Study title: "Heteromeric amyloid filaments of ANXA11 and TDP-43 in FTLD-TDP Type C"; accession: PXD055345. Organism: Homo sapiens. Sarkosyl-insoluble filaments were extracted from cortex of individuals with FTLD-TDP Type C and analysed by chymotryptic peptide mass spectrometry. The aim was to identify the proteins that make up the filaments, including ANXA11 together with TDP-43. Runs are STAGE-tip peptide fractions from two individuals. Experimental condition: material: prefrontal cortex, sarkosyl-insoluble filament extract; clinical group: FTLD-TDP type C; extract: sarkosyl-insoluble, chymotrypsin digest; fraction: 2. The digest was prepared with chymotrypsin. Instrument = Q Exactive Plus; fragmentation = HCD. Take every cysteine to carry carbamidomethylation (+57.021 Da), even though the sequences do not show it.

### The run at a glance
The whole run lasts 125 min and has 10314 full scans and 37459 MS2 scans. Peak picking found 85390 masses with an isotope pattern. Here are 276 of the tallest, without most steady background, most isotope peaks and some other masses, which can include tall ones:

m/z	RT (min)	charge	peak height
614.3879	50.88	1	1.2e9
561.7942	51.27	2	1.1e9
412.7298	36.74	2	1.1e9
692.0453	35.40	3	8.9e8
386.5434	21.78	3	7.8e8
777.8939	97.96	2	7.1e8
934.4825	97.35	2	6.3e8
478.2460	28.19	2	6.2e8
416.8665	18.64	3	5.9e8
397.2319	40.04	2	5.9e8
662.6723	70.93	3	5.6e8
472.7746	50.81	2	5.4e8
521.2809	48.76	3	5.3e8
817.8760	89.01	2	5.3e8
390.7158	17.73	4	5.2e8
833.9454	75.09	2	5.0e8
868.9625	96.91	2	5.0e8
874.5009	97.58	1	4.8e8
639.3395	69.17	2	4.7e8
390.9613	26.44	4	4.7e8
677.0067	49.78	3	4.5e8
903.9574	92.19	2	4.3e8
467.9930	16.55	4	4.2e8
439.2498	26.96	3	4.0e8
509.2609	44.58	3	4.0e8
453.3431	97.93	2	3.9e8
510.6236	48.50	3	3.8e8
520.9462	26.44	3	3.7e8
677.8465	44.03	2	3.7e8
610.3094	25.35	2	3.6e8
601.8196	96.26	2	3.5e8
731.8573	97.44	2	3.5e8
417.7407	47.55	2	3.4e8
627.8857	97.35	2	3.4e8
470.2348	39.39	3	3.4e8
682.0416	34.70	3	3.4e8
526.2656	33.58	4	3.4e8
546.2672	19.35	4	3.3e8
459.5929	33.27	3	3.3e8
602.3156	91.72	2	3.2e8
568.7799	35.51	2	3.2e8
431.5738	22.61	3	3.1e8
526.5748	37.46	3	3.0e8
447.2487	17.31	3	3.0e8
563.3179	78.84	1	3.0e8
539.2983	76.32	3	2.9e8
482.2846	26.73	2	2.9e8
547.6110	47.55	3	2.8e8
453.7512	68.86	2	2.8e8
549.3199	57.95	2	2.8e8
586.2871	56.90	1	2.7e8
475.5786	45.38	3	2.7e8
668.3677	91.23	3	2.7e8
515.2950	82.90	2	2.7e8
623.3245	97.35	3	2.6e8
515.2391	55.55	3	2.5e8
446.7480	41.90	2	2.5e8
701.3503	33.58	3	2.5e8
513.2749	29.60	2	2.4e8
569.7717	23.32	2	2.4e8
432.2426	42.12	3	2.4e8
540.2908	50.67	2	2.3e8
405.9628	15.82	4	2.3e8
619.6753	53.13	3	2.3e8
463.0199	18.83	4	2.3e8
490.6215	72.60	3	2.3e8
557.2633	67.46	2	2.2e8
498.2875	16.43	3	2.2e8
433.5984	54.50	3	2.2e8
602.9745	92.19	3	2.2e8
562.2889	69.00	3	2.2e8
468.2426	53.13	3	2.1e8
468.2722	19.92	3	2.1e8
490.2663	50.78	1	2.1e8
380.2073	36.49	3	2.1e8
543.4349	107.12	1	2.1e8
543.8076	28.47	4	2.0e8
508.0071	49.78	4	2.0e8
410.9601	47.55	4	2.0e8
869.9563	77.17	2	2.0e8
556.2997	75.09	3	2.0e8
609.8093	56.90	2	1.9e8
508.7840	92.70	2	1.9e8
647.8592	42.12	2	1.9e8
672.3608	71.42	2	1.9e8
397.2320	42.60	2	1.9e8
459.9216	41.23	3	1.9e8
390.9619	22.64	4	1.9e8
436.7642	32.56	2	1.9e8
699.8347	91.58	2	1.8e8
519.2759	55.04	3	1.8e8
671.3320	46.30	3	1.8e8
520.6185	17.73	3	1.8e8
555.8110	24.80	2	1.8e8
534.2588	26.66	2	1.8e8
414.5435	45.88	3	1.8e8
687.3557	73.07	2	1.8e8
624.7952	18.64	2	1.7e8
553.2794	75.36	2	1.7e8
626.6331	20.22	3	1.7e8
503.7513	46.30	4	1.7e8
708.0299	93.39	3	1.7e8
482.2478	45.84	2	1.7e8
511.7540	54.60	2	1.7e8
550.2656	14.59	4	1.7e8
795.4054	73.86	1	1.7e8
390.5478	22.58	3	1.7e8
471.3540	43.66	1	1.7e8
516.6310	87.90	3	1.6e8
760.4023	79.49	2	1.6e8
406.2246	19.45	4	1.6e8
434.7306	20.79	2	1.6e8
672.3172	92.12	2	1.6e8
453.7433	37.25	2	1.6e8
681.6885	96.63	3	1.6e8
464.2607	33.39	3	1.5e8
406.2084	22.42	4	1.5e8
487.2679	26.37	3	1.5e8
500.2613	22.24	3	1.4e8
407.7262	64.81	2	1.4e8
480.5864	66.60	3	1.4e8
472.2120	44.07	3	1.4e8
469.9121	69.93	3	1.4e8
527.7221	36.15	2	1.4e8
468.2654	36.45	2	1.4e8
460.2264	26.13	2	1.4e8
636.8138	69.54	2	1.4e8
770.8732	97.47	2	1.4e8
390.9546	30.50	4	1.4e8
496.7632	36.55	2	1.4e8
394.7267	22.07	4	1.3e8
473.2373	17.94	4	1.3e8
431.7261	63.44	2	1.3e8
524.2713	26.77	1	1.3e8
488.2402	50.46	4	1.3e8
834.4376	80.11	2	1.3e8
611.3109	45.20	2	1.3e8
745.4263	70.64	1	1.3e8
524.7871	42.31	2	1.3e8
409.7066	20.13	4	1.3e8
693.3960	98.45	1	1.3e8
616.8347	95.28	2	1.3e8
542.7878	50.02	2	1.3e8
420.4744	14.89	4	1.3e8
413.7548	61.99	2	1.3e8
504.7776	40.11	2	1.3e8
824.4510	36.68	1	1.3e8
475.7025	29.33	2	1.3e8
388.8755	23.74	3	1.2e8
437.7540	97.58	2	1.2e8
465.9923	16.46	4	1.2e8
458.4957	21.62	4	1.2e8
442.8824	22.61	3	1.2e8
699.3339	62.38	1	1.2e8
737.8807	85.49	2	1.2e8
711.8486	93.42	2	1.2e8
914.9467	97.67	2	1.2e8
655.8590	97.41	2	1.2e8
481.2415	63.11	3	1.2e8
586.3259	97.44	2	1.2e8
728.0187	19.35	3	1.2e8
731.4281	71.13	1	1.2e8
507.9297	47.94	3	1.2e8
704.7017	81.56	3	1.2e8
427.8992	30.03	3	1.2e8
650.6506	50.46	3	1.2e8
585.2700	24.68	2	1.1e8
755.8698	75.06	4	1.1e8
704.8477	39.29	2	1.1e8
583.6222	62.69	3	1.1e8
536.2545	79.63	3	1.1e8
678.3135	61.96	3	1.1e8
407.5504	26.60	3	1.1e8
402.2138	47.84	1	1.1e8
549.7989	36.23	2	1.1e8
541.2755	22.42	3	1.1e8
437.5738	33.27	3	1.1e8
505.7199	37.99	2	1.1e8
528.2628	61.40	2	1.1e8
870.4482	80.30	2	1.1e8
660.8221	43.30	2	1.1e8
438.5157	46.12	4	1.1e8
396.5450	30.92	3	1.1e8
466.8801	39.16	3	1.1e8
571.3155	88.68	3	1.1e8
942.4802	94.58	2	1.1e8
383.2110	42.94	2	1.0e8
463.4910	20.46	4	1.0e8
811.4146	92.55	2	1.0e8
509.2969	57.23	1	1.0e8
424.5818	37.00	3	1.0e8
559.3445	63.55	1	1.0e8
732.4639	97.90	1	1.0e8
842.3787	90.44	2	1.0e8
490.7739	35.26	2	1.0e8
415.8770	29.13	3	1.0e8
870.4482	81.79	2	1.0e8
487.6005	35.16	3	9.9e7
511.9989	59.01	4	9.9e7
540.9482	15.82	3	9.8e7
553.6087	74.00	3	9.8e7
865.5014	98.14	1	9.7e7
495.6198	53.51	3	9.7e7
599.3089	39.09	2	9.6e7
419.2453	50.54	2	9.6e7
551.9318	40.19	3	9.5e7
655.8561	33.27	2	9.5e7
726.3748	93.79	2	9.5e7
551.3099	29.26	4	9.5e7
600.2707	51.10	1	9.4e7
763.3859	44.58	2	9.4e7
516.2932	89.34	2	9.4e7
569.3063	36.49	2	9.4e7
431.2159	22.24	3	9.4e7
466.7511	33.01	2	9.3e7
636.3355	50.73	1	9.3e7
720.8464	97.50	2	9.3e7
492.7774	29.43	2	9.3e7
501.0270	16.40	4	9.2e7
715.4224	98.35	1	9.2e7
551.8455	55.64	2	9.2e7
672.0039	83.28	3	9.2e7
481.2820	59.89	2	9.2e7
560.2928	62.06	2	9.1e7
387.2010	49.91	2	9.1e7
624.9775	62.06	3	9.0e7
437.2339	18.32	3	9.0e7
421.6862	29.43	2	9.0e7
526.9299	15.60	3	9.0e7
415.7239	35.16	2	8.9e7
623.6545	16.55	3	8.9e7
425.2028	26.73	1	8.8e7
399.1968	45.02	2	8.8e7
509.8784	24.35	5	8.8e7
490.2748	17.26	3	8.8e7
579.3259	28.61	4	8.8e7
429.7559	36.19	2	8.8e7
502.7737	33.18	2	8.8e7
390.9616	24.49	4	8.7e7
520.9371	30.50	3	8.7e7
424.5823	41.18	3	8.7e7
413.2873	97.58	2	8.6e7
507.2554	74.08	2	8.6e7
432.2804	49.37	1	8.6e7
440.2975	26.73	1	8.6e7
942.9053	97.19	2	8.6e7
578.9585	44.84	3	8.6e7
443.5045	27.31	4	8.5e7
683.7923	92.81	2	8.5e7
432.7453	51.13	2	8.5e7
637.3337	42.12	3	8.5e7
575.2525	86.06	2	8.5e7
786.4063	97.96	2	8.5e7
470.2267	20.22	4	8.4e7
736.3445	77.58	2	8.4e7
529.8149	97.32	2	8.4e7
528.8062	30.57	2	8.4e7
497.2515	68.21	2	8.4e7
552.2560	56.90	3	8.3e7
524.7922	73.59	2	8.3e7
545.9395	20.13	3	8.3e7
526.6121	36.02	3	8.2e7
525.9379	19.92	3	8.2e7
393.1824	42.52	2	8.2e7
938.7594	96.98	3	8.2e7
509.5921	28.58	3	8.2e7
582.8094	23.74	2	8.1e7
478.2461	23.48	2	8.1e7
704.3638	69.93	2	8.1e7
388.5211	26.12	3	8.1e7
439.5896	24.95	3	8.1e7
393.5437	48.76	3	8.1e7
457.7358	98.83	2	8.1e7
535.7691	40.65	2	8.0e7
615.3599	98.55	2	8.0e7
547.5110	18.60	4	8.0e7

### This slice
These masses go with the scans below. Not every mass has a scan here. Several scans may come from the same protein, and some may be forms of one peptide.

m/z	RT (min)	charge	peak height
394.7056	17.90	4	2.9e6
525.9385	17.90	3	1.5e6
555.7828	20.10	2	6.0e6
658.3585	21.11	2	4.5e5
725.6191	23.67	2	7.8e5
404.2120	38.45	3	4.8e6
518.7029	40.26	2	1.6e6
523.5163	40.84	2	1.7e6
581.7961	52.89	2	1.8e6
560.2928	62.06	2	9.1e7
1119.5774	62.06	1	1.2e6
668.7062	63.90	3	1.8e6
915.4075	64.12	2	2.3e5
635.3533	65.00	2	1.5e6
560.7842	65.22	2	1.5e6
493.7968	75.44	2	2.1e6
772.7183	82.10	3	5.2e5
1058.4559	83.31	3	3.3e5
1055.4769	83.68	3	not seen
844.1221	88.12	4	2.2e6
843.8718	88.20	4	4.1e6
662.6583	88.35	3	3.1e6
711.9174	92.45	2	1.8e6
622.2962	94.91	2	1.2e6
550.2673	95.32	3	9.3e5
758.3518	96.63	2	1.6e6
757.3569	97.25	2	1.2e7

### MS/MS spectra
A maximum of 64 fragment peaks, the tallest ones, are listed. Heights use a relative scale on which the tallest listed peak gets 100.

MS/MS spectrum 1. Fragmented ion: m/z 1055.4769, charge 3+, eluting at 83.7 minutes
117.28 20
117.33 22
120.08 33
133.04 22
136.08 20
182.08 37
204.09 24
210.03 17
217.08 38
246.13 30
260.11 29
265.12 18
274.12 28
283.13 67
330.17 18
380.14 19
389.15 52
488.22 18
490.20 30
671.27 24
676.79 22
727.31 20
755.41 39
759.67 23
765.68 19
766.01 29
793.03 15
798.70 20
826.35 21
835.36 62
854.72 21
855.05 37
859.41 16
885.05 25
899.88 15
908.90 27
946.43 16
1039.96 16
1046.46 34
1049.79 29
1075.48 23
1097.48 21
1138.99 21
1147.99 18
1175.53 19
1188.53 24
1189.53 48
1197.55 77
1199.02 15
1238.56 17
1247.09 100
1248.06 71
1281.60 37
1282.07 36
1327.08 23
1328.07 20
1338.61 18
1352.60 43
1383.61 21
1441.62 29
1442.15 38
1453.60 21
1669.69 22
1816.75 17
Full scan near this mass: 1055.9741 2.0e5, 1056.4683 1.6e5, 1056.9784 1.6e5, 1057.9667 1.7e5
What it could be:
* SRAKSPQPPVEEEDEHFDDTVVCLDTY isolated at M+1 [0.90]
Source protein: Heterogeneous nuclear ribonucleoprotein U (HNRNPU, Q00839)
Interpreted peaks:
y1 +Y 182.08
y2 +T 283.13
y5 +CLD 671.27
b7 755.41
b18²⁺ 1039.96
b19²⁺ +D 1097.48
b20²⁺ +T 1147.99
b21²⁺ +V 1197.55
b22²⁺ +V 1247.09
b23²⁺ +C 1327.08
b24²⁺ +L 1383.61
y2-H2O 265.12
y3-H2O 380.14
b20-H2O²⁺ 1138.99
b21-H2O²⁺ 1188.53
b22-NH3²⁺ 1238.56
int. LDT 330.17
int. CLD 389.15
int. VCLD 488.22
int. CLDT 490.20
immonium F 120.08
immonium C(cam) 133.04
immonium Y 136.08

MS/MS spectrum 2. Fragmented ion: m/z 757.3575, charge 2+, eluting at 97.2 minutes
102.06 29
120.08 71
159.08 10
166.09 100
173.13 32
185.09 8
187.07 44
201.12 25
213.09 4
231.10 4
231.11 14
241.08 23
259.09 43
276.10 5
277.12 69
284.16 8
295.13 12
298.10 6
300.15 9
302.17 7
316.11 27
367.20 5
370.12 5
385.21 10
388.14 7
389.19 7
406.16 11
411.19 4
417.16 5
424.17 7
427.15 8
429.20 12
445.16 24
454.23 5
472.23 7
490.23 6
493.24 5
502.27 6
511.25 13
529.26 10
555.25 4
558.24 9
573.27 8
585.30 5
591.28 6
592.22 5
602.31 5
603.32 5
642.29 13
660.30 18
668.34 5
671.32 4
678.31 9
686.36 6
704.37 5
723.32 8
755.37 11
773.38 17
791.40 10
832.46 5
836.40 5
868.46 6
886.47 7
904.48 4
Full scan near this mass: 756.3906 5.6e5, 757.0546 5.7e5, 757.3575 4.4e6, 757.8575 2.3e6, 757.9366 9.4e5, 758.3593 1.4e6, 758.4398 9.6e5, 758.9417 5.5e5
What it could be:
* SLTTSGMLLGEEEF [0.99]
Source protein: Heterogeneous nuclear ribonucleoprotein U (HNRNPU, Q00839)
Interpreted peaks:
y1 +F 166.09
y2 +E 295.13
y3 +E 424.17
y6 +LGE 723.32
y7 +L 836.40
b2 +SL 201.12
b3 +T 302.17
b7 678.31
b8 +L 791.40
b9 +L 904.48
y2-H2O 277.12
y3-H2O 406.16
b3-H2O 284.16
b4-H2O 385.21
b6-H2O 529.26
b7-H2O 660.30
b8-H2O 773.38
b9-H2O 886.47
a2 173.13
int. GE-CO 159.08
int. GE 187.07
int. EE-CO 231.10
int. EE-H2O 241.08
int. EE 259.09
int. SGM 276.10
int. GEE-H2O 298.10
int. LGE 300.15
int. GEE 316.11
int. SGML 389.19
int. LGEE 429.20
int. GEEE 445.16
immonium E 102.06
immonium F 120.08

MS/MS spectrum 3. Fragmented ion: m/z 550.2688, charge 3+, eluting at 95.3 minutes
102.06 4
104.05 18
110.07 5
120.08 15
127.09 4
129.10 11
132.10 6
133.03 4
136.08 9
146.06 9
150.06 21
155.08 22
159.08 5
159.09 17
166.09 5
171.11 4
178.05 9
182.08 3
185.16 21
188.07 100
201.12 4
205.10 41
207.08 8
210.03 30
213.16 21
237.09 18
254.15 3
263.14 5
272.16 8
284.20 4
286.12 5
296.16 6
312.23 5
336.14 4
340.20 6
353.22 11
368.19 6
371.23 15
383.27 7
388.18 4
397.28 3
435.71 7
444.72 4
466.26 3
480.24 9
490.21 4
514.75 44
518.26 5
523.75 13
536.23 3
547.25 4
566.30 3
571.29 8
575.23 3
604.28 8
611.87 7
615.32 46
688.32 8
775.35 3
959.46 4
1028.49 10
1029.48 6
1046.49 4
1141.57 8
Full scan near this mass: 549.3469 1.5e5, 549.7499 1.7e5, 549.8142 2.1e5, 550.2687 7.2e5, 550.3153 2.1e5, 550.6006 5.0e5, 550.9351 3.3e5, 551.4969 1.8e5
What it could be:
* DGHQHISIASLPGMW [0.99]
Source protein: Kynurenine--oxoglutarate transaminase 1 (KYAT1, Q16773)
Interpreted peaks:
y1 +W 205.10
y2 +M 336.14
y4 +PG 490.21
b5 575.23
b6 +I 688.32
b7 +S 775.35
b7²⁺ 388.18
b8²⁺ +I 444.72
b9 +A 959.46
b9²⁺ 480.24
b10 +S 1046.49
b10²⁺ 523.75
b8-H2O²⁺ 435.71
b10-H2O 1028.49
b10-NH3 1029.48
b10-H2O²⁺ 514.75
b11-H2O 1141.57
b11-H2O²⁺ 571.29
int. SIA-H2O 254.15
int. SIA 272.16
int. PGM 286.12
immonium M 104.05
immonium H 110.07
immonium W 159.09

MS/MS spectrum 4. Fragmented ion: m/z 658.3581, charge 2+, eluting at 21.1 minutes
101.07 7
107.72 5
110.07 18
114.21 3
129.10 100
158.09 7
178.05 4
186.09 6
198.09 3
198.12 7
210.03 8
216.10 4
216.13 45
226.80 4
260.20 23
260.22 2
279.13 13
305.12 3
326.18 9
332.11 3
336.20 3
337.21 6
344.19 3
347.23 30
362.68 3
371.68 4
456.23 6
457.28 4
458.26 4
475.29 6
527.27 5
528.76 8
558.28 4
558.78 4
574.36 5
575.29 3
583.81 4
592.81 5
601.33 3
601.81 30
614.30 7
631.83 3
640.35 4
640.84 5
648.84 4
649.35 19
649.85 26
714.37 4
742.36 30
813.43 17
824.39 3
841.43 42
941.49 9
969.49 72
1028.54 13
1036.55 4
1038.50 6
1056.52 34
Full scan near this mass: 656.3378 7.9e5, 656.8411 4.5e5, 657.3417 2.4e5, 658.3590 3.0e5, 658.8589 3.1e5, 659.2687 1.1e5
What it could be:
* NANRASQVQSKL [0.99]
Source protein: ATP-binding cassette sub-family F member 3 (ABCF3, Q9NUQ8)
Interpreted peaks:
y2 +KL 260.20
y3 +S 347.23
y4 +Q 475.29
y5 +V 574.36
y11²⁺ 601.33
b2 +NA 186.09
b4 +NR 456.23
b5 +A 527.27
b6 +S 614.30
b7 +Q 742.36
b7²⁺ 371.68
b8 +V 841.43
b9 +Q 969.49
b10 +S 1056.52
b10²⁺ 528.76
b11²⁺ +K 592.81
y4-H2O 457.28
y4-NH3 458.26
b7-H2O²⁺ 362.68
b8-NH3 824.39
b10-H2O 1038.50
b11-H2O²⁺ 583.81
a2 158.09
a7 714.37
a8 813.43
a9 941.49
prec-H2O²⁺ 649.35
prec-NH3²⁺ 649.85
int. SQ-H2O 198.09
int. SK-H2O 198.12
int. SQ 216.10
int. SK 216.13
int. QSK-H2O 326.18
int. QSK 344.19
immonium Q 101.07

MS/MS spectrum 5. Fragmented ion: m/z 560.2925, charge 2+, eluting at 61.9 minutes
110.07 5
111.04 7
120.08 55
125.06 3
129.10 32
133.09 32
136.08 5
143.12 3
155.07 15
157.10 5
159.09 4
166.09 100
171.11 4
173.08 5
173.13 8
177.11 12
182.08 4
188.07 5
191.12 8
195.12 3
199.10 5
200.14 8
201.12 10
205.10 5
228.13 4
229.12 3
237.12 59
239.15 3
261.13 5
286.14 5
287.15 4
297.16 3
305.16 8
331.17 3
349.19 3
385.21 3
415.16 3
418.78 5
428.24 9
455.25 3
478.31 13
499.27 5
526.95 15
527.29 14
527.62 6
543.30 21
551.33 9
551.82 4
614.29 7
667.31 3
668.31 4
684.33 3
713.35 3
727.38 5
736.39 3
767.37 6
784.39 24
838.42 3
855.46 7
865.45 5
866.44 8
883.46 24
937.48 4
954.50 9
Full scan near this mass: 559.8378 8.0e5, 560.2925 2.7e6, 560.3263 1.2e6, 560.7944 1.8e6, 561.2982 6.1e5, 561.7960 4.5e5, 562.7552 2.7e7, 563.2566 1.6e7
What it could be:
* AKNGQDLGVAF [0.98]
Source protein: Heterogeneous nuclear ribonucleoprotein U (HNRNPU, Q00839)
Interpreted peaks:
y1 +F 166.09
y2 +A 237.12
b2 +AK 200.14
b6 614.29
b7 +L 727.38
b8 +G 784.39
b9 +V 883.46
b10 +A 954.50
b3-NH3 297.16
b8-NH3 767.37
b9-H2O 865.45
b9-NH3 866.44
b10-NH3 937.48
a9 855.46
int. GV-CO 129.10
int. LG-CO 143.12
int. GV 157.10
int. LG 171.11
int. DL-CO 201.12
int. GVA 228.13
int. DL 229.12
int. DLGV 385.21
int. NGQD 415.16
immonium F 120.08

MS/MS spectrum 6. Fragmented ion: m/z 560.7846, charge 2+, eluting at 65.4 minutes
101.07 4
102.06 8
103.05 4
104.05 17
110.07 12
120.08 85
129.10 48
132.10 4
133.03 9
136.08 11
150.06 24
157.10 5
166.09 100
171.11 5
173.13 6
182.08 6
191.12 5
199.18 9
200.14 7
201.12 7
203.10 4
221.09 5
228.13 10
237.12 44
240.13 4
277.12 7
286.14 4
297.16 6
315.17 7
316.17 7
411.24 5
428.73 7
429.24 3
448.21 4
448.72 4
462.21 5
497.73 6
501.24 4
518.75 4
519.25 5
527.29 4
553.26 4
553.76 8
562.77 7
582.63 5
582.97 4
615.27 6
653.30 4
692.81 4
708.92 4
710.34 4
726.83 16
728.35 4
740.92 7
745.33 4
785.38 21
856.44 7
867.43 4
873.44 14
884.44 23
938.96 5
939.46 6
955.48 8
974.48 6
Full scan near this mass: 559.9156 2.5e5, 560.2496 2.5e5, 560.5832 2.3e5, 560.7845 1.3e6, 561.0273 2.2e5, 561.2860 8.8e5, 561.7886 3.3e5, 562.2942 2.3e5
Relative to scan 5, this peptide measures about 0.98 Da heavier. Shared peaks include scan 5's b2, y1 and y2. Moved by the same mass: that scan's b6 to 615.27, b7 to 728.35, b8 to 785.38, b9 to 884.44, b10 to 955.48.
What it could be:
* AKN(+0.98)GQDLGVAF [0.95]
Source protein: Heterogeneous nuclear ribonucleoprotein U (HNRNPU, Q00839)
Interpreted peaks:
y1 +F 166.09
y2 +A 237.12
b2 +AK 200.14
b3 +N(+0.98) 315.17
b6 +GQD 615.27
b7 +L 728.35
b8 +G 785.38
b9 +V 884.44
b10 +A 955.48
b3-H2O 297.16
b7-H2O 710.34
b9-NH3 867.43
int. GV-CO 129.10
int. GV 157.10
int. LG 171.11
int. GVA 228.13
int. DLG 286.14
immonium Q 101.07
immonium F 120.08

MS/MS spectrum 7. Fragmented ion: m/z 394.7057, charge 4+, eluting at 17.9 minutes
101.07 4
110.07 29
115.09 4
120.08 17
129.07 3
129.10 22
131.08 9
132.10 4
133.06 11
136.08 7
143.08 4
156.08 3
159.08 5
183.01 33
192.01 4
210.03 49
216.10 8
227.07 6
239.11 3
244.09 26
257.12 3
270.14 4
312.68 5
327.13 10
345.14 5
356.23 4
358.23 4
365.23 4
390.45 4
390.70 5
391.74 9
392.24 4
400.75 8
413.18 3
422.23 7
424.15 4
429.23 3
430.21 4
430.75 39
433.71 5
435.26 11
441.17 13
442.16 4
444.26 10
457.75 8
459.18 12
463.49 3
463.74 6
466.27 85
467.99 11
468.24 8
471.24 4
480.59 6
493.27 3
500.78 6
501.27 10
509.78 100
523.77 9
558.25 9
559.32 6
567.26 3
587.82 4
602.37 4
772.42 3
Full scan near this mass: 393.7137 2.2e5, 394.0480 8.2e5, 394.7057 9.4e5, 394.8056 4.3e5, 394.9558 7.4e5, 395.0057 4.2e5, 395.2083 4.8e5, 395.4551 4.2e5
What it could be:
* DQTNVSAAAQRRKM [0.90]
Source protein: Heterogeneous nuclear ribonucleoprotein U (HNRNPU, Q00839)
Interpreted peaks:
y7²⁺ 430.75
y8²⁺ +A 466.27
y9²⁺ +S 509.78
y10²⁺ +V 559.32
b2 +DQ 244.09
b3 +T 345.14
b4 +N 459.18
b5 +V 558.25
y6-NH3 772.42
y7-NH3²⁺ 422.23
y8-NH3²⁺ 457.75
y9-H2O²⁺ 500.78
y9-NH3²⁺ 501.27
b2-NH3 227.07
b3-H2O 327.13
b4-H2O 441.17
a2 216.10
prec-NH3⁴⁺ 390.45
int. AA-CO 115.09
int. SA-CO 131.08
int. AA 143.08
int. SA 159.08
immonium Q 101.07
prec-NH3⁴⁺+i 390.70

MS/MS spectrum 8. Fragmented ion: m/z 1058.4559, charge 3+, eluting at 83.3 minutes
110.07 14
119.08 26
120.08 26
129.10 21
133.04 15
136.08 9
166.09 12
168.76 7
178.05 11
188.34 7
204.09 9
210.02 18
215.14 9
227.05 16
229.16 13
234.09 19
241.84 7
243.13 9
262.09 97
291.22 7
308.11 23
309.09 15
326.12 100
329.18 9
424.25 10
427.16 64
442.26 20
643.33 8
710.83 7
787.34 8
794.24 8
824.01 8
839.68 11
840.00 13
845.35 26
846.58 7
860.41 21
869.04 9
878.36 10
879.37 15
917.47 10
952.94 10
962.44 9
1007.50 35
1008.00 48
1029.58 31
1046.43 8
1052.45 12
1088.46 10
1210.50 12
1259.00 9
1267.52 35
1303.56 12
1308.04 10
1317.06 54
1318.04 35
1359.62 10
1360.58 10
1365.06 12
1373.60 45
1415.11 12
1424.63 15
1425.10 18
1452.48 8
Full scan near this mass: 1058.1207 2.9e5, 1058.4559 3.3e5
What it could be:
* KGIKTCNCETEDYGEKFDENDVITCF isolated at M+1 [0.90]
Source protein: Heterogeneous nuclear ribonucleoprotein U (HNRNPU, Q00839)
Interpreted peaks:
y1 +F 166.09
y2 +C 326.12
y3 +T 427.16
y13²⁺ 787.34
b8 962.44
b18²⁺ 1088.46
b21²⁺ +END 1267.52
b22²⁺ +V 1317.06
b23²⁺ +I 1373.60
y2-H2O 308.11
b11-H2O 1303.56
b21-NH3²⁺ 1259.00
b22-H2O²⁺ 1308.04
b24-H2O²⁺ 1415.11
prec-NH3³⁺ 1052.45
immonium F 120.08
immonium C(cam) 133.04
immonium Y 136.08

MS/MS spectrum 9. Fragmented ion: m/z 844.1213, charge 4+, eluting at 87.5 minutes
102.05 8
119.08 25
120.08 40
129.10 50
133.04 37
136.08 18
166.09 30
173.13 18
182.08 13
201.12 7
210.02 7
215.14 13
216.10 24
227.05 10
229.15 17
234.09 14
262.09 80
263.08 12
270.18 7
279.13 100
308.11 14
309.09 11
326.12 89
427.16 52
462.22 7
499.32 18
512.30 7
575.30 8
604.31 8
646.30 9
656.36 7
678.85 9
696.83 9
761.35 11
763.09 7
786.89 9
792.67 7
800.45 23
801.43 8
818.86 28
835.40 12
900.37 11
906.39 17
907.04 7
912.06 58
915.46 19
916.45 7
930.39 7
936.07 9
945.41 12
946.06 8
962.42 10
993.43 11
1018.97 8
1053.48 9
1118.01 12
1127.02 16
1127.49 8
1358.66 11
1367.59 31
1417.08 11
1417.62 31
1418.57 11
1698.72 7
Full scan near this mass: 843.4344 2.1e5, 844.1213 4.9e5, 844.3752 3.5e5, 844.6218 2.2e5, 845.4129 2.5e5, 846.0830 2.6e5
What it could be:
* SLKGIKTCNCETEDYGEKFDENDVITCF isolated at M+1 [0.75]
* SLKGIKTCNCETEDYGEKFDEN(+0.98)DVITCF [0.10]
Source protein: Heterogeneous nuclear ribonucleoprotein U (HNRNPU, Q00839)
Interpreted peaks (first sequence):
y1 +F 166.09
y2 +C 326.12
y3 +T 427.16
b2 +SL 201.12
b5 +KGI 499.32
b11²⁺ 646.30
b12²⁺ +T 696.83
b13²⁺ +E 761.35
b14²⁺ +D 818.86
b17²⁺ +YGE 993.43
b23²⁺ 1367.59
b23³⁺ 912.06
y2-H2O 308.11
a2 173.13
immonium E 102.05
immonium F 120.08
immonium C(cam) 133.04
immonium Y 136.08

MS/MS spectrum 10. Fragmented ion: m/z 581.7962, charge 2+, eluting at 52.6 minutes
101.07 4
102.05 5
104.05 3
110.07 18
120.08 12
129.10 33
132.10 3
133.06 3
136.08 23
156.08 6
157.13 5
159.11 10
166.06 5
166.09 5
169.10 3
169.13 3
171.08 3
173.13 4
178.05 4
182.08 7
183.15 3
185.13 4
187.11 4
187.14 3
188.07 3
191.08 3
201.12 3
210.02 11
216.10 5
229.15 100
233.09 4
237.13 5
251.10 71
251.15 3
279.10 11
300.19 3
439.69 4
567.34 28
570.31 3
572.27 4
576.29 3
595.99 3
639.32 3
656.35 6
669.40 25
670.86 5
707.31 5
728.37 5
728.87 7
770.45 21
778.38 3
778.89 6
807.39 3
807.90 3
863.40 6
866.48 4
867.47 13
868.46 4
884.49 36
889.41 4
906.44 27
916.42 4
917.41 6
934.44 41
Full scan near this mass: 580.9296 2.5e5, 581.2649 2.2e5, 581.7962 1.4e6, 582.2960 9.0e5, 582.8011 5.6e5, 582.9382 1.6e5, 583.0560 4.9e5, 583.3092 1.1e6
What it could be:
* DYNTGRVGAPL [0.99]
Source protein: Fatty acid CoA ligase Acsl3 (ACSL3, O95573)
Interpreted peaks:
y1 +L 132.10
y2 +P 229.15
y3 +A 300.19
y7 669.40
y8 +T 770.45
y9 +N 884.49
b2 +DY 279.10
b6 707.31
b8 +VG 863.40
b9 +A 934.44
y9-H2O 866.48
y9-NH3 867.47
b9-NH3 917.41
a2 251.10
a9 906.44
int. AP 169.10
int. NT 216.10
immonium Y 136.08

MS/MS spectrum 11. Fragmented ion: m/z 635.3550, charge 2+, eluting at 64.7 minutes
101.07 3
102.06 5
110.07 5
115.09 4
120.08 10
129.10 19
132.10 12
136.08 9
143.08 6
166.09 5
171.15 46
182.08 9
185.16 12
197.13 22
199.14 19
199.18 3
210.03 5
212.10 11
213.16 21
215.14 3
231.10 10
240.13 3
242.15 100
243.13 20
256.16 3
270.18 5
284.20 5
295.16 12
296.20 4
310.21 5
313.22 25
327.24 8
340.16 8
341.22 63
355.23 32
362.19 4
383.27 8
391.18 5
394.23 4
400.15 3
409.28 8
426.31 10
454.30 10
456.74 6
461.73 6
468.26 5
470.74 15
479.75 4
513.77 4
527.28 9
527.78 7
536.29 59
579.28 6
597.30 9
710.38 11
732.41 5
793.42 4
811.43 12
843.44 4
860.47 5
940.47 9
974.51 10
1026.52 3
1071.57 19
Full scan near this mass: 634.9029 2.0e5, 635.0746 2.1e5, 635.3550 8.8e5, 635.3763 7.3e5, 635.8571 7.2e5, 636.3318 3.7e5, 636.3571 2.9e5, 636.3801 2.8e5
What it could be:
* VVPNQKELTEL [0.99]
Source protein: Fatty acid CoA ligase Acsl3 (ACSL3, O95573)
Interpreted peaks:
y1 +L 132.10
y3 +TE 362.19
y6 +KEL 732.41
y7 +Q 860.47
y8 +N 974.51
y9 +P 1071.57
y9²⁺ 536.29
b2 +VV 199.14
b3 +P 296.20
y2-H2O 243.13
y9-H2O²⁺ 527.28
y9-NH3²⁺ 527.78
a2 171.15
int. PNQ 340.16
int. PNQK 468.26
int. PNQKE 597.30
int. PNQKEL 710.38
immonium Q 101.07
immonium E 102.06

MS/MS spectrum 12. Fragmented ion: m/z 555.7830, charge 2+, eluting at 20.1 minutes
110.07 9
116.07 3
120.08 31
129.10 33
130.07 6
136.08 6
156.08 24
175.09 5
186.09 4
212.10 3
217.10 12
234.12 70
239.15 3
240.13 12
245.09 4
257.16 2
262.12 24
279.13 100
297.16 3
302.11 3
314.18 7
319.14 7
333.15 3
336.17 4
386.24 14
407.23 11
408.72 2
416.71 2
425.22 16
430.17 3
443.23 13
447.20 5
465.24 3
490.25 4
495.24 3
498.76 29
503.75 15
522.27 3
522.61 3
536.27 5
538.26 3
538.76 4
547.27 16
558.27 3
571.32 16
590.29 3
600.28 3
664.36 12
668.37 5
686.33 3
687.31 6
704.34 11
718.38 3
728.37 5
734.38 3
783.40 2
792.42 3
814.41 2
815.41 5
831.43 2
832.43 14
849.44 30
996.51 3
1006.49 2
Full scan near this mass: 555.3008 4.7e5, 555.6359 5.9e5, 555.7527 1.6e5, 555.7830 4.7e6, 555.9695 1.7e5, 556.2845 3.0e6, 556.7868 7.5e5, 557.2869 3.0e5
What it could be:
* NFGQKEKPY [0.99]
Source protein: Heterogeneous nuclear ribonucleoprotein U (HNRNPU, Q00839)
Interpreted peaks:
y2 +PY 279.13
y3 +K 407.23
y4 +E 536.27
y5 +K 664.36
y6 +Q 792.42
y7 +G 849.44
y7²⁺ 425.22
y8 +F 996.51
y8²⁺ 498.76
b2 +NF 262.12
b3 +G 319.14
b4 +Q 447.20
b6 +KE 704.34
b7 +K 832.43
b7²⁺ 416.71
b8²⁺ +P 465.24
y7-H2O 831.43
y8-NH3²⁺ 490.25
b2-NH3 245.09
b3-NH3 302.11
b4-NH3 430.17
b5-NH3 558.27
b6-H2O 686.33
b6-NH3 687.31
b7-H2O 814.41
b7-NH3 815.41
a2 234.12
prec-NH3²⁺ 547.27
int. GQ 186.09
int. QK 257.16
int. GQK 314.18
int. FGQ 333.15
int. KEK 386.24
int. GQKE 443.23
immonium F 120.08
immonium Y 136.08

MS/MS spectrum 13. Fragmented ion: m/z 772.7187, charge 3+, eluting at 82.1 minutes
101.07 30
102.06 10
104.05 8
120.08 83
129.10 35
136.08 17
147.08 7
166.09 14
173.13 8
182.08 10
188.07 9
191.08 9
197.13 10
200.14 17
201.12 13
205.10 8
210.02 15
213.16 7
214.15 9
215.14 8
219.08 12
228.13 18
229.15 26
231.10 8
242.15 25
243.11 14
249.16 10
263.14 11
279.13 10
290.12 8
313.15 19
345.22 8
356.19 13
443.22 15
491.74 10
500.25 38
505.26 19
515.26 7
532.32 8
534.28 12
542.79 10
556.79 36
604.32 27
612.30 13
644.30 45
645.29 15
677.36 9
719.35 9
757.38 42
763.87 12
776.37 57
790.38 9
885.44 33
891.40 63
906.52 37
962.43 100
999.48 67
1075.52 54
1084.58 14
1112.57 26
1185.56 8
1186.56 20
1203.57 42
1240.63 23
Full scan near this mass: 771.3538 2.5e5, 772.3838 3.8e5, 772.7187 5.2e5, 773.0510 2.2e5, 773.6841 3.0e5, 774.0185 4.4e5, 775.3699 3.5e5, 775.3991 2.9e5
What it could be:
* ARDATEIQNIQIADGDVCRGL isolated at M+1 [0.99]
Source protein: Vacuolar protein sorting-associated protein 26C (VPS26C, O14972)
Interpreted peaks:
y3 +RGL 345.22
y4 +C 505.26
y5 +V 604.32
y6 +D 719.35
y7 +G 776.37
y8 +D 891.40
y9 +A 962.43
y10 +I 1075.52
y11 +Q 1203.57
b5 515.26
b6 +E 644.30
b7 +I 757.38
b8 +Q 885.44
b8²⁺ 443.22
b9 +N 999.48
b9²⁺ 500.25
b10 +I 1112.57
b10²⁺ 556.79
b11 +Q 1240.63
b12²⁺ +I 677.36
y11-H2O 1185.56
b9-NH3²⁺ 491.74
b11-NH3²⁺ 612.30
int. NI-CO 200.14
int. IQ-CO 214.15
int. NI 228.13
int. TE 231.10
int. IQ 242.15
int. QN 243.11
int. IQN 356.19
immonium Q 101.07
immonium E 102.06
y11-H2O+i 1186.56

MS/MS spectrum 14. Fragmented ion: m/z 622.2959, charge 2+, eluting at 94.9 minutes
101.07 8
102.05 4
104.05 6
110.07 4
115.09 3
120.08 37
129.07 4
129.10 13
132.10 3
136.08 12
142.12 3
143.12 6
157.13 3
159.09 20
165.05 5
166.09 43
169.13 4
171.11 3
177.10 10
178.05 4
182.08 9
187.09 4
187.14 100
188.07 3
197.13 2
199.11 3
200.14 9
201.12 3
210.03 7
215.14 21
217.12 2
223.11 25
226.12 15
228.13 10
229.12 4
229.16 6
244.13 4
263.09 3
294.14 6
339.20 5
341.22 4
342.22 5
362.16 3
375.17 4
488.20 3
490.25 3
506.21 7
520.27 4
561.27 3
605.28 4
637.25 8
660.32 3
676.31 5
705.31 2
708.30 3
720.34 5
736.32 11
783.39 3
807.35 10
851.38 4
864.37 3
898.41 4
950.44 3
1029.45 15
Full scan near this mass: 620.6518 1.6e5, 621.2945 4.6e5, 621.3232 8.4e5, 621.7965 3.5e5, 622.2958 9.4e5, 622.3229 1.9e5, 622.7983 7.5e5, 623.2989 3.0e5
What it could be:
* TIMDKMMVAGF [0.99]
Source protein: Heterogeneous nuclear ribonucleoprotein U (HNRNPU, Q00839)
Interpreted peaks:
y1 +F 166.09
y2 +G 223.11
y3 +A 294.14
y7 783.39
y8 +D 898.41
y9 +M 1029.45
b2 +TI 215.14
b6 720.34
b7 +M 851.38
b2-H2O 197.13
a2 187.14
int. AG-CO 101.07
int. AG 129.07
int. VA-CO 143.12
int. VA 171.11
int. VAG 228.13
int. DK 244.13
int. MM 263.09
int. MMV 362.16
int. MDK 375.17
int. KMMV 490.25
int. MDKM 506.21
immonium M 104.05
immonium F 120.08

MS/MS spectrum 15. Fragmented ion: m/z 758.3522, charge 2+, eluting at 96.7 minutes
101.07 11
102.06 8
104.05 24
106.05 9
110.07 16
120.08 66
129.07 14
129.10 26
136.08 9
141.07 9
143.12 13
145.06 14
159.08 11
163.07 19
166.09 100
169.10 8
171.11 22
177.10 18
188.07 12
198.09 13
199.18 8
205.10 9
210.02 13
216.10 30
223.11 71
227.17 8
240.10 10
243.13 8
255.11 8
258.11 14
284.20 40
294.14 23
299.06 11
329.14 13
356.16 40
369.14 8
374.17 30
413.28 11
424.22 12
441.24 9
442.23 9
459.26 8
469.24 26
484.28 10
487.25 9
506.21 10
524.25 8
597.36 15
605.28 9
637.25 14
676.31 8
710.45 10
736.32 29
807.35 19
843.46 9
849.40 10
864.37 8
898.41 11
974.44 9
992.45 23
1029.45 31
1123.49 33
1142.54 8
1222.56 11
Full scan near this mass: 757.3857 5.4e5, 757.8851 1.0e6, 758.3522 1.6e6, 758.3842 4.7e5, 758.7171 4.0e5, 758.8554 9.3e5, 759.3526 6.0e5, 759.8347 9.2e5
Against scan 14, the neutral mass is about 272.11 Da heavier. Shared peaks include scan 14's y1, y2, y3, y8 and y9. Shifted by that mass: scan 14's b2 to 487.25 (b5 here), b6 to 992.45 (b9 here), b7 to 1123.49 (b10 here).
What it could be:
* GTNTIMDKMMVAGF [0.99]
Source protein: Heterogeneous nuclear ribonucleoprotein U (HNRNPU, Q00839)
Interpreted peaks:
y1 +F 166.09
y2 +G 223.11
y3 +A 294.14
y5 +MV 524.25
y8 +DKM 898.41
y9 +M 1029.45
y10 +I 1142.54
b2 +GT 159.08
b4 +NT 374.17
b5 +I 487.25
b9 992.45
b10 +M 1123.49
b11 +V 1222.56
y2-H2O 205.10
b2-H2O 141.07
b3-H2O 255.11
b4-H2O 356.16
b5-H2O 469.24
b9-H2O 974.44
a5 459.26
int. AG-CO 101.07
int. AG 129.07
int. VA-CO 143.12
int. VA 171.11
int. TN-H2O 198.09
int. TN 216.10
int. MDKM 506.21
immonium M 104.05
immonium F 120.08

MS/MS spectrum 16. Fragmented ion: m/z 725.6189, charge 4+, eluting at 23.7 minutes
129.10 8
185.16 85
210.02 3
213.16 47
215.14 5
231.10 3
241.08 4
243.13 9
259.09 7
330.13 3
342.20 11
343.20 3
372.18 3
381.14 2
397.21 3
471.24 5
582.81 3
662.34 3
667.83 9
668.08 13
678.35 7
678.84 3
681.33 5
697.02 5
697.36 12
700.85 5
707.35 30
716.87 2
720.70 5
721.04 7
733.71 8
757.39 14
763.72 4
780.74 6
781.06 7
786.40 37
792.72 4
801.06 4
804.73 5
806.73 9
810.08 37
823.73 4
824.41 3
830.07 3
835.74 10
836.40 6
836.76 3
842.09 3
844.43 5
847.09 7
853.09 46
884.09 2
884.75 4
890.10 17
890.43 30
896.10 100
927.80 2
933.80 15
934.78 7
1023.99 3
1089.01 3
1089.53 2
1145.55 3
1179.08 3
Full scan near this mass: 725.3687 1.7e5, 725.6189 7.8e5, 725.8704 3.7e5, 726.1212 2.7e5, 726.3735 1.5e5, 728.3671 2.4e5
What it could be:
* VLEEASASQAGSRKESRLESSGKNKSY isolated at M+1 [0.85]
Source protein: ATP-binding cassette sub-family F member 3 (ABCF3, Q9NUQ8)
Interpreted peaks:
y3 +KSY 397.21
y12²⁺ 678.35
y20³⁺ 733.71
y21³⁺ +A 757.39
y22²⁺ +S 1179.08
y22³⁺ 786.40
y23³⁺ +A 810.08
y24³⁺ +E 853.09
y25³⁺ +E 896.10
y26³⁺ +L 933.80
b2 +VL 213.16
b3 +E 342.20
b4 +E 471.24
a2 185.16
int. LE-CO 215.14
int. EE-CO 231.10
int. EE-H2O 241.08
int. LE 243.13
int. EE 259.09
int. EEA 330.13
int. LEE 372.18

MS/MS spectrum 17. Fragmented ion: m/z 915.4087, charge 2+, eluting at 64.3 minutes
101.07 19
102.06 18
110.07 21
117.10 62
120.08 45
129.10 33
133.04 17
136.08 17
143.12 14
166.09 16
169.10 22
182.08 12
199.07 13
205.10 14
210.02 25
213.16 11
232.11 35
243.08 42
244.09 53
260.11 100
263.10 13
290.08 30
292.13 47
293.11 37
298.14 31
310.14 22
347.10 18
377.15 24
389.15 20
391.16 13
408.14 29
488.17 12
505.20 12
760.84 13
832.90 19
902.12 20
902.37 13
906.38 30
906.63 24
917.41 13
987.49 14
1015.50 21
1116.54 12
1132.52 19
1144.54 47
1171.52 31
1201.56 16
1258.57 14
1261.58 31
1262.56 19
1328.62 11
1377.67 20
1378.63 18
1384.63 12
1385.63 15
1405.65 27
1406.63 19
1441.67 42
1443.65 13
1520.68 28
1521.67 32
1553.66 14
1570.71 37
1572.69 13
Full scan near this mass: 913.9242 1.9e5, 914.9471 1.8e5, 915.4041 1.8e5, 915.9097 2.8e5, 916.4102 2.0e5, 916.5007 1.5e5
What it could be:
* VCEGGGVTRVEGGFDQY [0.99]
Source protein: ATP-binding cassette sub-family F member 3 (ABCF3, Q9NUQ8)
Interpreted peaks:
y1 +Y 182.08
y2 +Q 310.14
y10 1171.52
y14 1441.67
y15 +E 1570.71
b2 +VC 260.11
b3 +E 389.15
b10 1015.50
b11 +E 1144.54
b12 +G 1201.56
b13 +G 1258.57
b14 +F 1405.65
b15 +D 1520.68
b15²⁺ 760.84
y2-H2O 292.13
y2-NH3 293.11
y3-NH3 408.14
a2 232.11
a11 1116.54
int. EGG 244.09
int. CEG 347.10
int. GGFD 377.15
int. FDQ 391.16
immonium Q 101.07
immonium E 102.06
immonium F 120.08
immonium C(cam) 133.04
immonium Y 136.08
b15+i 1521.67

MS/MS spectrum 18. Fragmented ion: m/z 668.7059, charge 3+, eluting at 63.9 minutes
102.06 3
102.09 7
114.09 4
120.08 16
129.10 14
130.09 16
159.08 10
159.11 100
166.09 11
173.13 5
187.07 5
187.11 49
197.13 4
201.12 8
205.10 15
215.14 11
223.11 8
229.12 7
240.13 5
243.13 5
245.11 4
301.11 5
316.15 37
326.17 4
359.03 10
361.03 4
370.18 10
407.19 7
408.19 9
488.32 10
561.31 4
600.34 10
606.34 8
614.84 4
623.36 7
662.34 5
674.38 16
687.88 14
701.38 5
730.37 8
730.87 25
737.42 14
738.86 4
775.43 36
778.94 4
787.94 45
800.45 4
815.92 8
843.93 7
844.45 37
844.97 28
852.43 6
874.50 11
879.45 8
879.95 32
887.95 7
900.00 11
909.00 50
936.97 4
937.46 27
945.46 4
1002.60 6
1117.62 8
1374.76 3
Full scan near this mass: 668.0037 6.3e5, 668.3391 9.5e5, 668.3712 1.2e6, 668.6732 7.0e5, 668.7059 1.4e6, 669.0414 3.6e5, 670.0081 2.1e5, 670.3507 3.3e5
What it could be:
* SVEITVEKDKVTGETRVL isolated at M+1 [0.99]
Source protein: Paralemmin-1 (PALM, O75781)
Interpreted peaks:
y4 488.32
y6 +GE 674.38
y7 +T 775.43
y8 +V 874.50
y9 +K 1002.60
y10 +D 1117.62
y11²⁺ +K 623.36
y12 +E 1374.76
y12²⁺ 687.88
y13²⁺ +V 737.42
y14²⁺ +T 787.94
y16²⁺ +EI 909.00
y16³⁺ 606.34
b2 +SV 187.11
b3 +E 316.15
b11²⁺ 614.84
y1-H2O 114.09
y5-NH3 600.34
y14-H2O²⁺ 778.94
y16-H2O²⁺ 900.00
a2 159.11
int. TG 159.08
int. TV-CO 173.13
int. GE 187.07
int. IT-H2O 197.13
int. TV 201.12
int. IT 215.14
int. VE 229.12
int. EI 243.13
immonium E 102.06

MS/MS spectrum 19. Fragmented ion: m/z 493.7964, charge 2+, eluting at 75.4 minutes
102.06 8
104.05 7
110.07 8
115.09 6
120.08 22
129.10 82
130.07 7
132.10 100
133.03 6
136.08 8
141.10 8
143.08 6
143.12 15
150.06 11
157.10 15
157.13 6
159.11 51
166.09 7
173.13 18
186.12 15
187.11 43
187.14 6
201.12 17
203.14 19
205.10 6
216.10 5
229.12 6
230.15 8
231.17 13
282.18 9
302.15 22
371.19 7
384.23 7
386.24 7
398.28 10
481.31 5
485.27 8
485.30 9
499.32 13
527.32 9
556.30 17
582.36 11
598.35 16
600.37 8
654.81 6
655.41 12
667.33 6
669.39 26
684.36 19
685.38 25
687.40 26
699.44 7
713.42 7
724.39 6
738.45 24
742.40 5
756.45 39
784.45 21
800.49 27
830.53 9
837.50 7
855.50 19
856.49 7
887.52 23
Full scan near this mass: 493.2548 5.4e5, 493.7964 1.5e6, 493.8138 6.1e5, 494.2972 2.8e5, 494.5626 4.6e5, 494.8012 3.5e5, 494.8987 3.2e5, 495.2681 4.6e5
What it could be:
* VSLGKVEAAL [0.99]
Source protein: Fatty acid CoA ligase Acsl3 (ACSL3, O95573) (or a close relative)
Interpreted peaks:
y1 +L 132.10
y2 +A 203.14
y7 687.40
y8 +L 800.49
y9 +S 887.52
b2 +VS 187.11
b7 713.42
b8 +A 784.45
y7-H2O 669.39
b3-H2O 282.18
a2 159.11
int. VEAA 371.19
int. SLGK 386.24
int. LGKV 398.28
immonium E 102.06

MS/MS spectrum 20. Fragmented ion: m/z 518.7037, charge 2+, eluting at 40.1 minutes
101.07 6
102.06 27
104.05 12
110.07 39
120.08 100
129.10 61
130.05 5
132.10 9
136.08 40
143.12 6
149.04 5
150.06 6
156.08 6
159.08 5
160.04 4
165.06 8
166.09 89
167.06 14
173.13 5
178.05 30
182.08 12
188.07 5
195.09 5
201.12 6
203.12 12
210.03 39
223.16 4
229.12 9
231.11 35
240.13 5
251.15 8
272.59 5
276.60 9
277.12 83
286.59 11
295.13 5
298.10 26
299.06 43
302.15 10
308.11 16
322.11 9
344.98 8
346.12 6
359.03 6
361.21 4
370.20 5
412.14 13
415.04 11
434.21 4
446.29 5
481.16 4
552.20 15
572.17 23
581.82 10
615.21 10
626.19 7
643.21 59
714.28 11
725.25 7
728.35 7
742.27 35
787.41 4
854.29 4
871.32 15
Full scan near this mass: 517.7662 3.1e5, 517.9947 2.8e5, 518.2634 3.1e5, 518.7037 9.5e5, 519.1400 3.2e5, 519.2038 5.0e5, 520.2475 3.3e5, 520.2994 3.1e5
What it could be:
* CHNCAVEF [0.99]
Source protein: Heterogeneous nuclear ribonucleoprotein U (HNRNPU, Q00839)
Interpreted peaks:
y1 +F 166.09
y2 +E 295.13
b2 +CH 298.10
b3 +N 412.14
b4 +C 572.17
b4²⁺ 286.59
b5 +A 643.21
b5²⁺ 322.11
b6 +V 742.27
b7 +E 871.32
y2-H2O 277.12
b6-NH3 725.25
b7-NH3 854.29
a5 615.21
a6 714.28
int. VE-CO 201.12
int. VE 229.12
int. NCA 346.12
immonium E 102.06
immonium H 110.07
immonium F 120.08

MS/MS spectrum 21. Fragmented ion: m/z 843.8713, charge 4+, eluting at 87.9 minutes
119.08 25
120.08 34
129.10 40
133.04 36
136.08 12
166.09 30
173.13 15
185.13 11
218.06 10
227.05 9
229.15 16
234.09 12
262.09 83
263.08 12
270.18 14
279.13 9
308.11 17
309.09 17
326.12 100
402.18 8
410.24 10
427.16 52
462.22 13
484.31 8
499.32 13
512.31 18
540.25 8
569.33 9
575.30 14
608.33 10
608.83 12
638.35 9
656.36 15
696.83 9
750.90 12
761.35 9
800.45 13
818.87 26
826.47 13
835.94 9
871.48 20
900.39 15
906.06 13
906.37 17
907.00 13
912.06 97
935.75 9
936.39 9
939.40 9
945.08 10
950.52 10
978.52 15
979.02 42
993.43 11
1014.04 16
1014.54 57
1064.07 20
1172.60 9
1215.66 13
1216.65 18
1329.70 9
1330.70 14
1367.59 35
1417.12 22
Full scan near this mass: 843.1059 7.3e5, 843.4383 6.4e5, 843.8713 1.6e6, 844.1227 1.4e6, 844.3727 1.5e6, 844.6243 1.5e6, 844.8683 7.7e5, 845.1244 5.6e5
What it could be:
* SLKGIKTCNCETEDYGEKFDENDVITCF [0.90]
Source protein: Heterogeneous nuclear ribonucleoprotein U (HNRNPU, Q00839)
Interpreted peaks:
y1 +F 166.09
y2 +C 326.12
y3 +T 427.16
y4 +I 540.25
b5 499.32
b12²⁺ 696.83
b13²⁺ +E 761.35
b14²⁺ +D 818.87
b15²⁺ +Y 900.39
b17²⁺ +GE 993.43
b23²⁺ 1367.59
b23³⁺ 912.06
b24²⁺ +V 1417.12
b24³⁺ 945.08
y2-H2O 308.11
b8-NH3 871.48
a2 173.13
int. TC-CO 234.09
int. TC 262.09
immonium F 120.08
immonium C(cam) 133.04
immonium Y 136.08

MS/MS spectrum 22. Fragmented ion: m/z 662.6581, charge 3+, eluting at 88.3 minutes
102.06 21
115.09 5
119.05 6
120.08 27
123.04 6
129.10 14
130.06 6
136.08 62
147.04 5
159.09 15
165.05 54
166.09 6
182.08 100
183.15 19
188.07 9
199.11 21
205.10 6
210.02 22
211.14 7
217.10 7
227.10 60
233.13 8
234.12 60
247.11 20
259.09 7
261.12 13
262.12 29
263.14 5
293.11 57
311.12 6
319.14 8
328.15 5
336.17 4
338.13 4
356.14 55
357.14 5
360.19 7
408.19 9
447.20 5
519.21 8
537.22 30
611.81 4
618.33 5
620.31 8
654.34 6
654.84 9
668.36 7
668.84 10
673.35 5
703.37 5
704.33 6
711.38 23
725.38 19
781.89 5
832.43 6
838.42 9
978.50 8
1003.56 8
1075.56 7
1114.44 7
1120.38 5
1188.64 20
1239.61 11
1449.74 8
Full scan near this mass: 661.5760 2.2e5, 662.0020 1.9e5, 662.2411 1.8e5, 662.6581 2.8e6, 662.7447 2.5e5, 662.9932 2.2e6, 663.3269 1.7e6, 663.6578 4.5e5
Compared with scan 12, this peptide measures about 875.40 Da heavier. Recurring here: scan 12's b2, b3, b4, b6 and b7.
What it could be:
* NFGQKEKPYFPIPEEY [0.99]
Source protein: Heterogeneous nuclear ribonucleoprotein U (HNRNPU, Q00839)
Interpreted peaks:
y1 +Y 182.08
y2 +E 311.12
y4 +PE 537.22
b2 +NF 262.12
b3 +G 319.14
b4 +Q 447.20
b6 +KE 704.33
b7 +K 832.43
b10 +PYF 1239.61
b10²⁺ 620.31
b12 +PI 1449.74
b12²⁺ 725.38
b14²⁺ +PE 838.42
y2-H2O 293.11
y4-H2O 519.21
a2 234.12
int. PI-CO 183.15
int. PE-CO 199.11
int. FG 205.10
int. PI 211.14
int. PE 227.10
int. PY-CO 233.13
int. EE 259.09
int. PY 261.12
int. PEE-H2O 338.13
int. PEE 356.14
int. PYF 408.19
int. PYFPI 618.33
immonium E 102.06
immonium F 120.08
immonium Y 136.08

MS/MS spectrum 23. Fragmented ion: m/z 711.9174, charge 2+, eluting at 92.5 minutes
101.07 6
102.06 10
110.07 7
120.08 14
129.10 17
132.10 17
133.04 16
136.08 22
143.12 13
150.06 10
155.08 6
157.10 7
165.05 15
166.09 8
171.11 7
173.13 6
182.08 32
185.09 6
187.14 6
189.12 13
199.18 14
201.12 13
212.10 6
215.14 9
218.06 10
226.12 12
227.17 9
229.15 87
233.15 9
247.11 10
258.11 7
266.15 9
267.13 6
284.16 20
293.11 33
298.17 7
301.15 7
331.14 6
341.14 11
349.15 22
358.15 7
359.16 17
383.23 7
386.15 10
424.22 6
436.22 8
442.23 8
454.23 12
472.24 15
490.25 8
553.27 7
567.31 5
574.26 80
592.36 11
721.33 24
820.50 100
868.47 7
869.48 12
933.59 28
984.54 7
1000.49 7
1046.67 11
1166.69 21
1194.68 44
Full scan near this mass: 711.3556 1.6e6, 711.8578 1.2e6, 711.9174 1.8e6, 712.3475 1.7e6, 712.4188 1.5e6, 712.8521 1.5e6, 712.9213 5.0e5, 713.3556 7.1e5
What it could be:
* SSTTLLPRQPLPL [0.99]
Source protein: Paralemmin-1 (PALM, O75781)
Interpreted peaks:
y1 +L 132.10
y2 +P 229.15
y7 820.50
y8 +L 933.59
y9 +L 1046.67
b5 490.25
b9 984.54
b11 +PL 1194.68
b3-H2O 258.11
b4-H2O 359.16
b5-H2O 472.24
a11 1166.69
int. PRQPL 592.36
immonium Q 101.07

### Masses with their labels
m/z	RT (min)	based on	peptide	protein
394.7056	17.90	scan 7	DQTNVSAAAQRRKM	HNRNPU
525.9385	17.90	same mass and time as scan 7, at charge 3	DQTNVSAAAQRRKM	HNRNPU
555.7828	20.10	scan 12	NFGQKEKPY	HNRNPU
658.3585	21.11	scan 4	NANRASQVQSKL	ABCF3
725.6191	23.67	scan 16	VLEEASASQAGSRKESRLESSGKNKSY isolated at M+1	ABCF3
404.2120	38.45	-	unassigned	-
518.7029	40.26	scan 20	CHNCAVEF	HNRNPU
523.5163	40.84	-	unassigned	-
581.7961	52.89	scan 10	DYNTGRVGAPL	ACSL3
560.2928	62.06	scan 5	AKNGQDLGVAF	HNRNPU
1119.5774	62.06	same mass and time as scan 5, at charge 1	AKNGQDLGVAF	HNRNPU
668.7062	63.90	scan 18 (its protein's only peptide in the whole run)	SVEITVEKDKVTGETRVL isolated at M+1	PALM (rests on one peptide)
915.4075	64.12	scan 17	VCEGGGVTRVEGGFDQY	ABCF3
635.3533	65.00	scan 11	VVPNQKELTEL	ACSL3
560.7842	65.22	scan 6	AKN(+0.98)GQDLGVAF	HNRNPU
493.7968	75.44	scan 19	VSLGKVEAAL	ACSL3 (or a close relative)
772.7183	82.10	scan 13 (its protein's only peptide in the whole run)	ARDATEIQNIQIADGDVCRGL isolated at M+1	VPS26C (rests on one peptide)
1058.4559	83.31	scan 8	KGIKTCNCETEDYGEKFDENDVITCF isolated at M+1	HNRNPU
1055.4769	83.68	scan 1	SRAKSPQPPVEEEDEHFDDTVVCLDTY isolated at M+1	HNRNPU
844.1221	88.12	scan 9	SLKGIKTCNCETEDYGEKFDENDVITCF isolated at M+1 (uncertain)	HNRNPU
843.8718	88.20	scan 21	SLKGIKTCNCETEDYGEKFDENDVITCF	HNRNPU
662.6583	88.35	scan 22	NFGQKEKPYFPIPEEY	HNRNPU
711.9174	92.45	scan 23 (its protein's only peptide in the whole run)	SSTTLLPRQPLPL	PALM (rests on one peptide)
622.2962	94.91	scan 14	TIMDKMMVAGF	HNRNPU
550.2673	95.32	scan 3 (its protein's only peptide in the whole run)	DGHQHISIASLPGMW	KYAT1 (rests on one peptide)
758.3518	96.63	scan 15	GTNTIMDKMMVAGF	HNRNPU
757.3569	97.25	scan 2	SLTTSGMLLGEEEF	HNRNPU

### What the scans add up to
- Scans 1, 2, 5, 6, 7, 8, 9, 12, 14, 15, 20, 21 and 22: 11 peptides of Heterogeneous nuclear ribonucleoprotein U (HNRNPU, Q00839). These scans cover residues 267-293, 364-377, 382-409, 422-432, 450-473, 529-542 and 580-593 of its 825 residues.
- Scans 4, 16 and 17: 3 peptides of ATP-binding cassette sub-family F member 3 (ABCF3, Q9NUQ8). These scans cover residues 150-176, 447-458 and 679-695 of its 709 residues.
- Scans 10, 11 and 19: 3 peptides of Fatty acid CoA ligase Acsl3 (ACSL3, O95573). These scans cover residues 491-501, 592-601 and 625-635 of its 720 residues. 1 of the peptides could also come from a close relative.
- Scans 18 and 23: 2 peptides of Paralemmin-1 (PALM, O75781). These scans cover residues 171-201 of its 387 residues.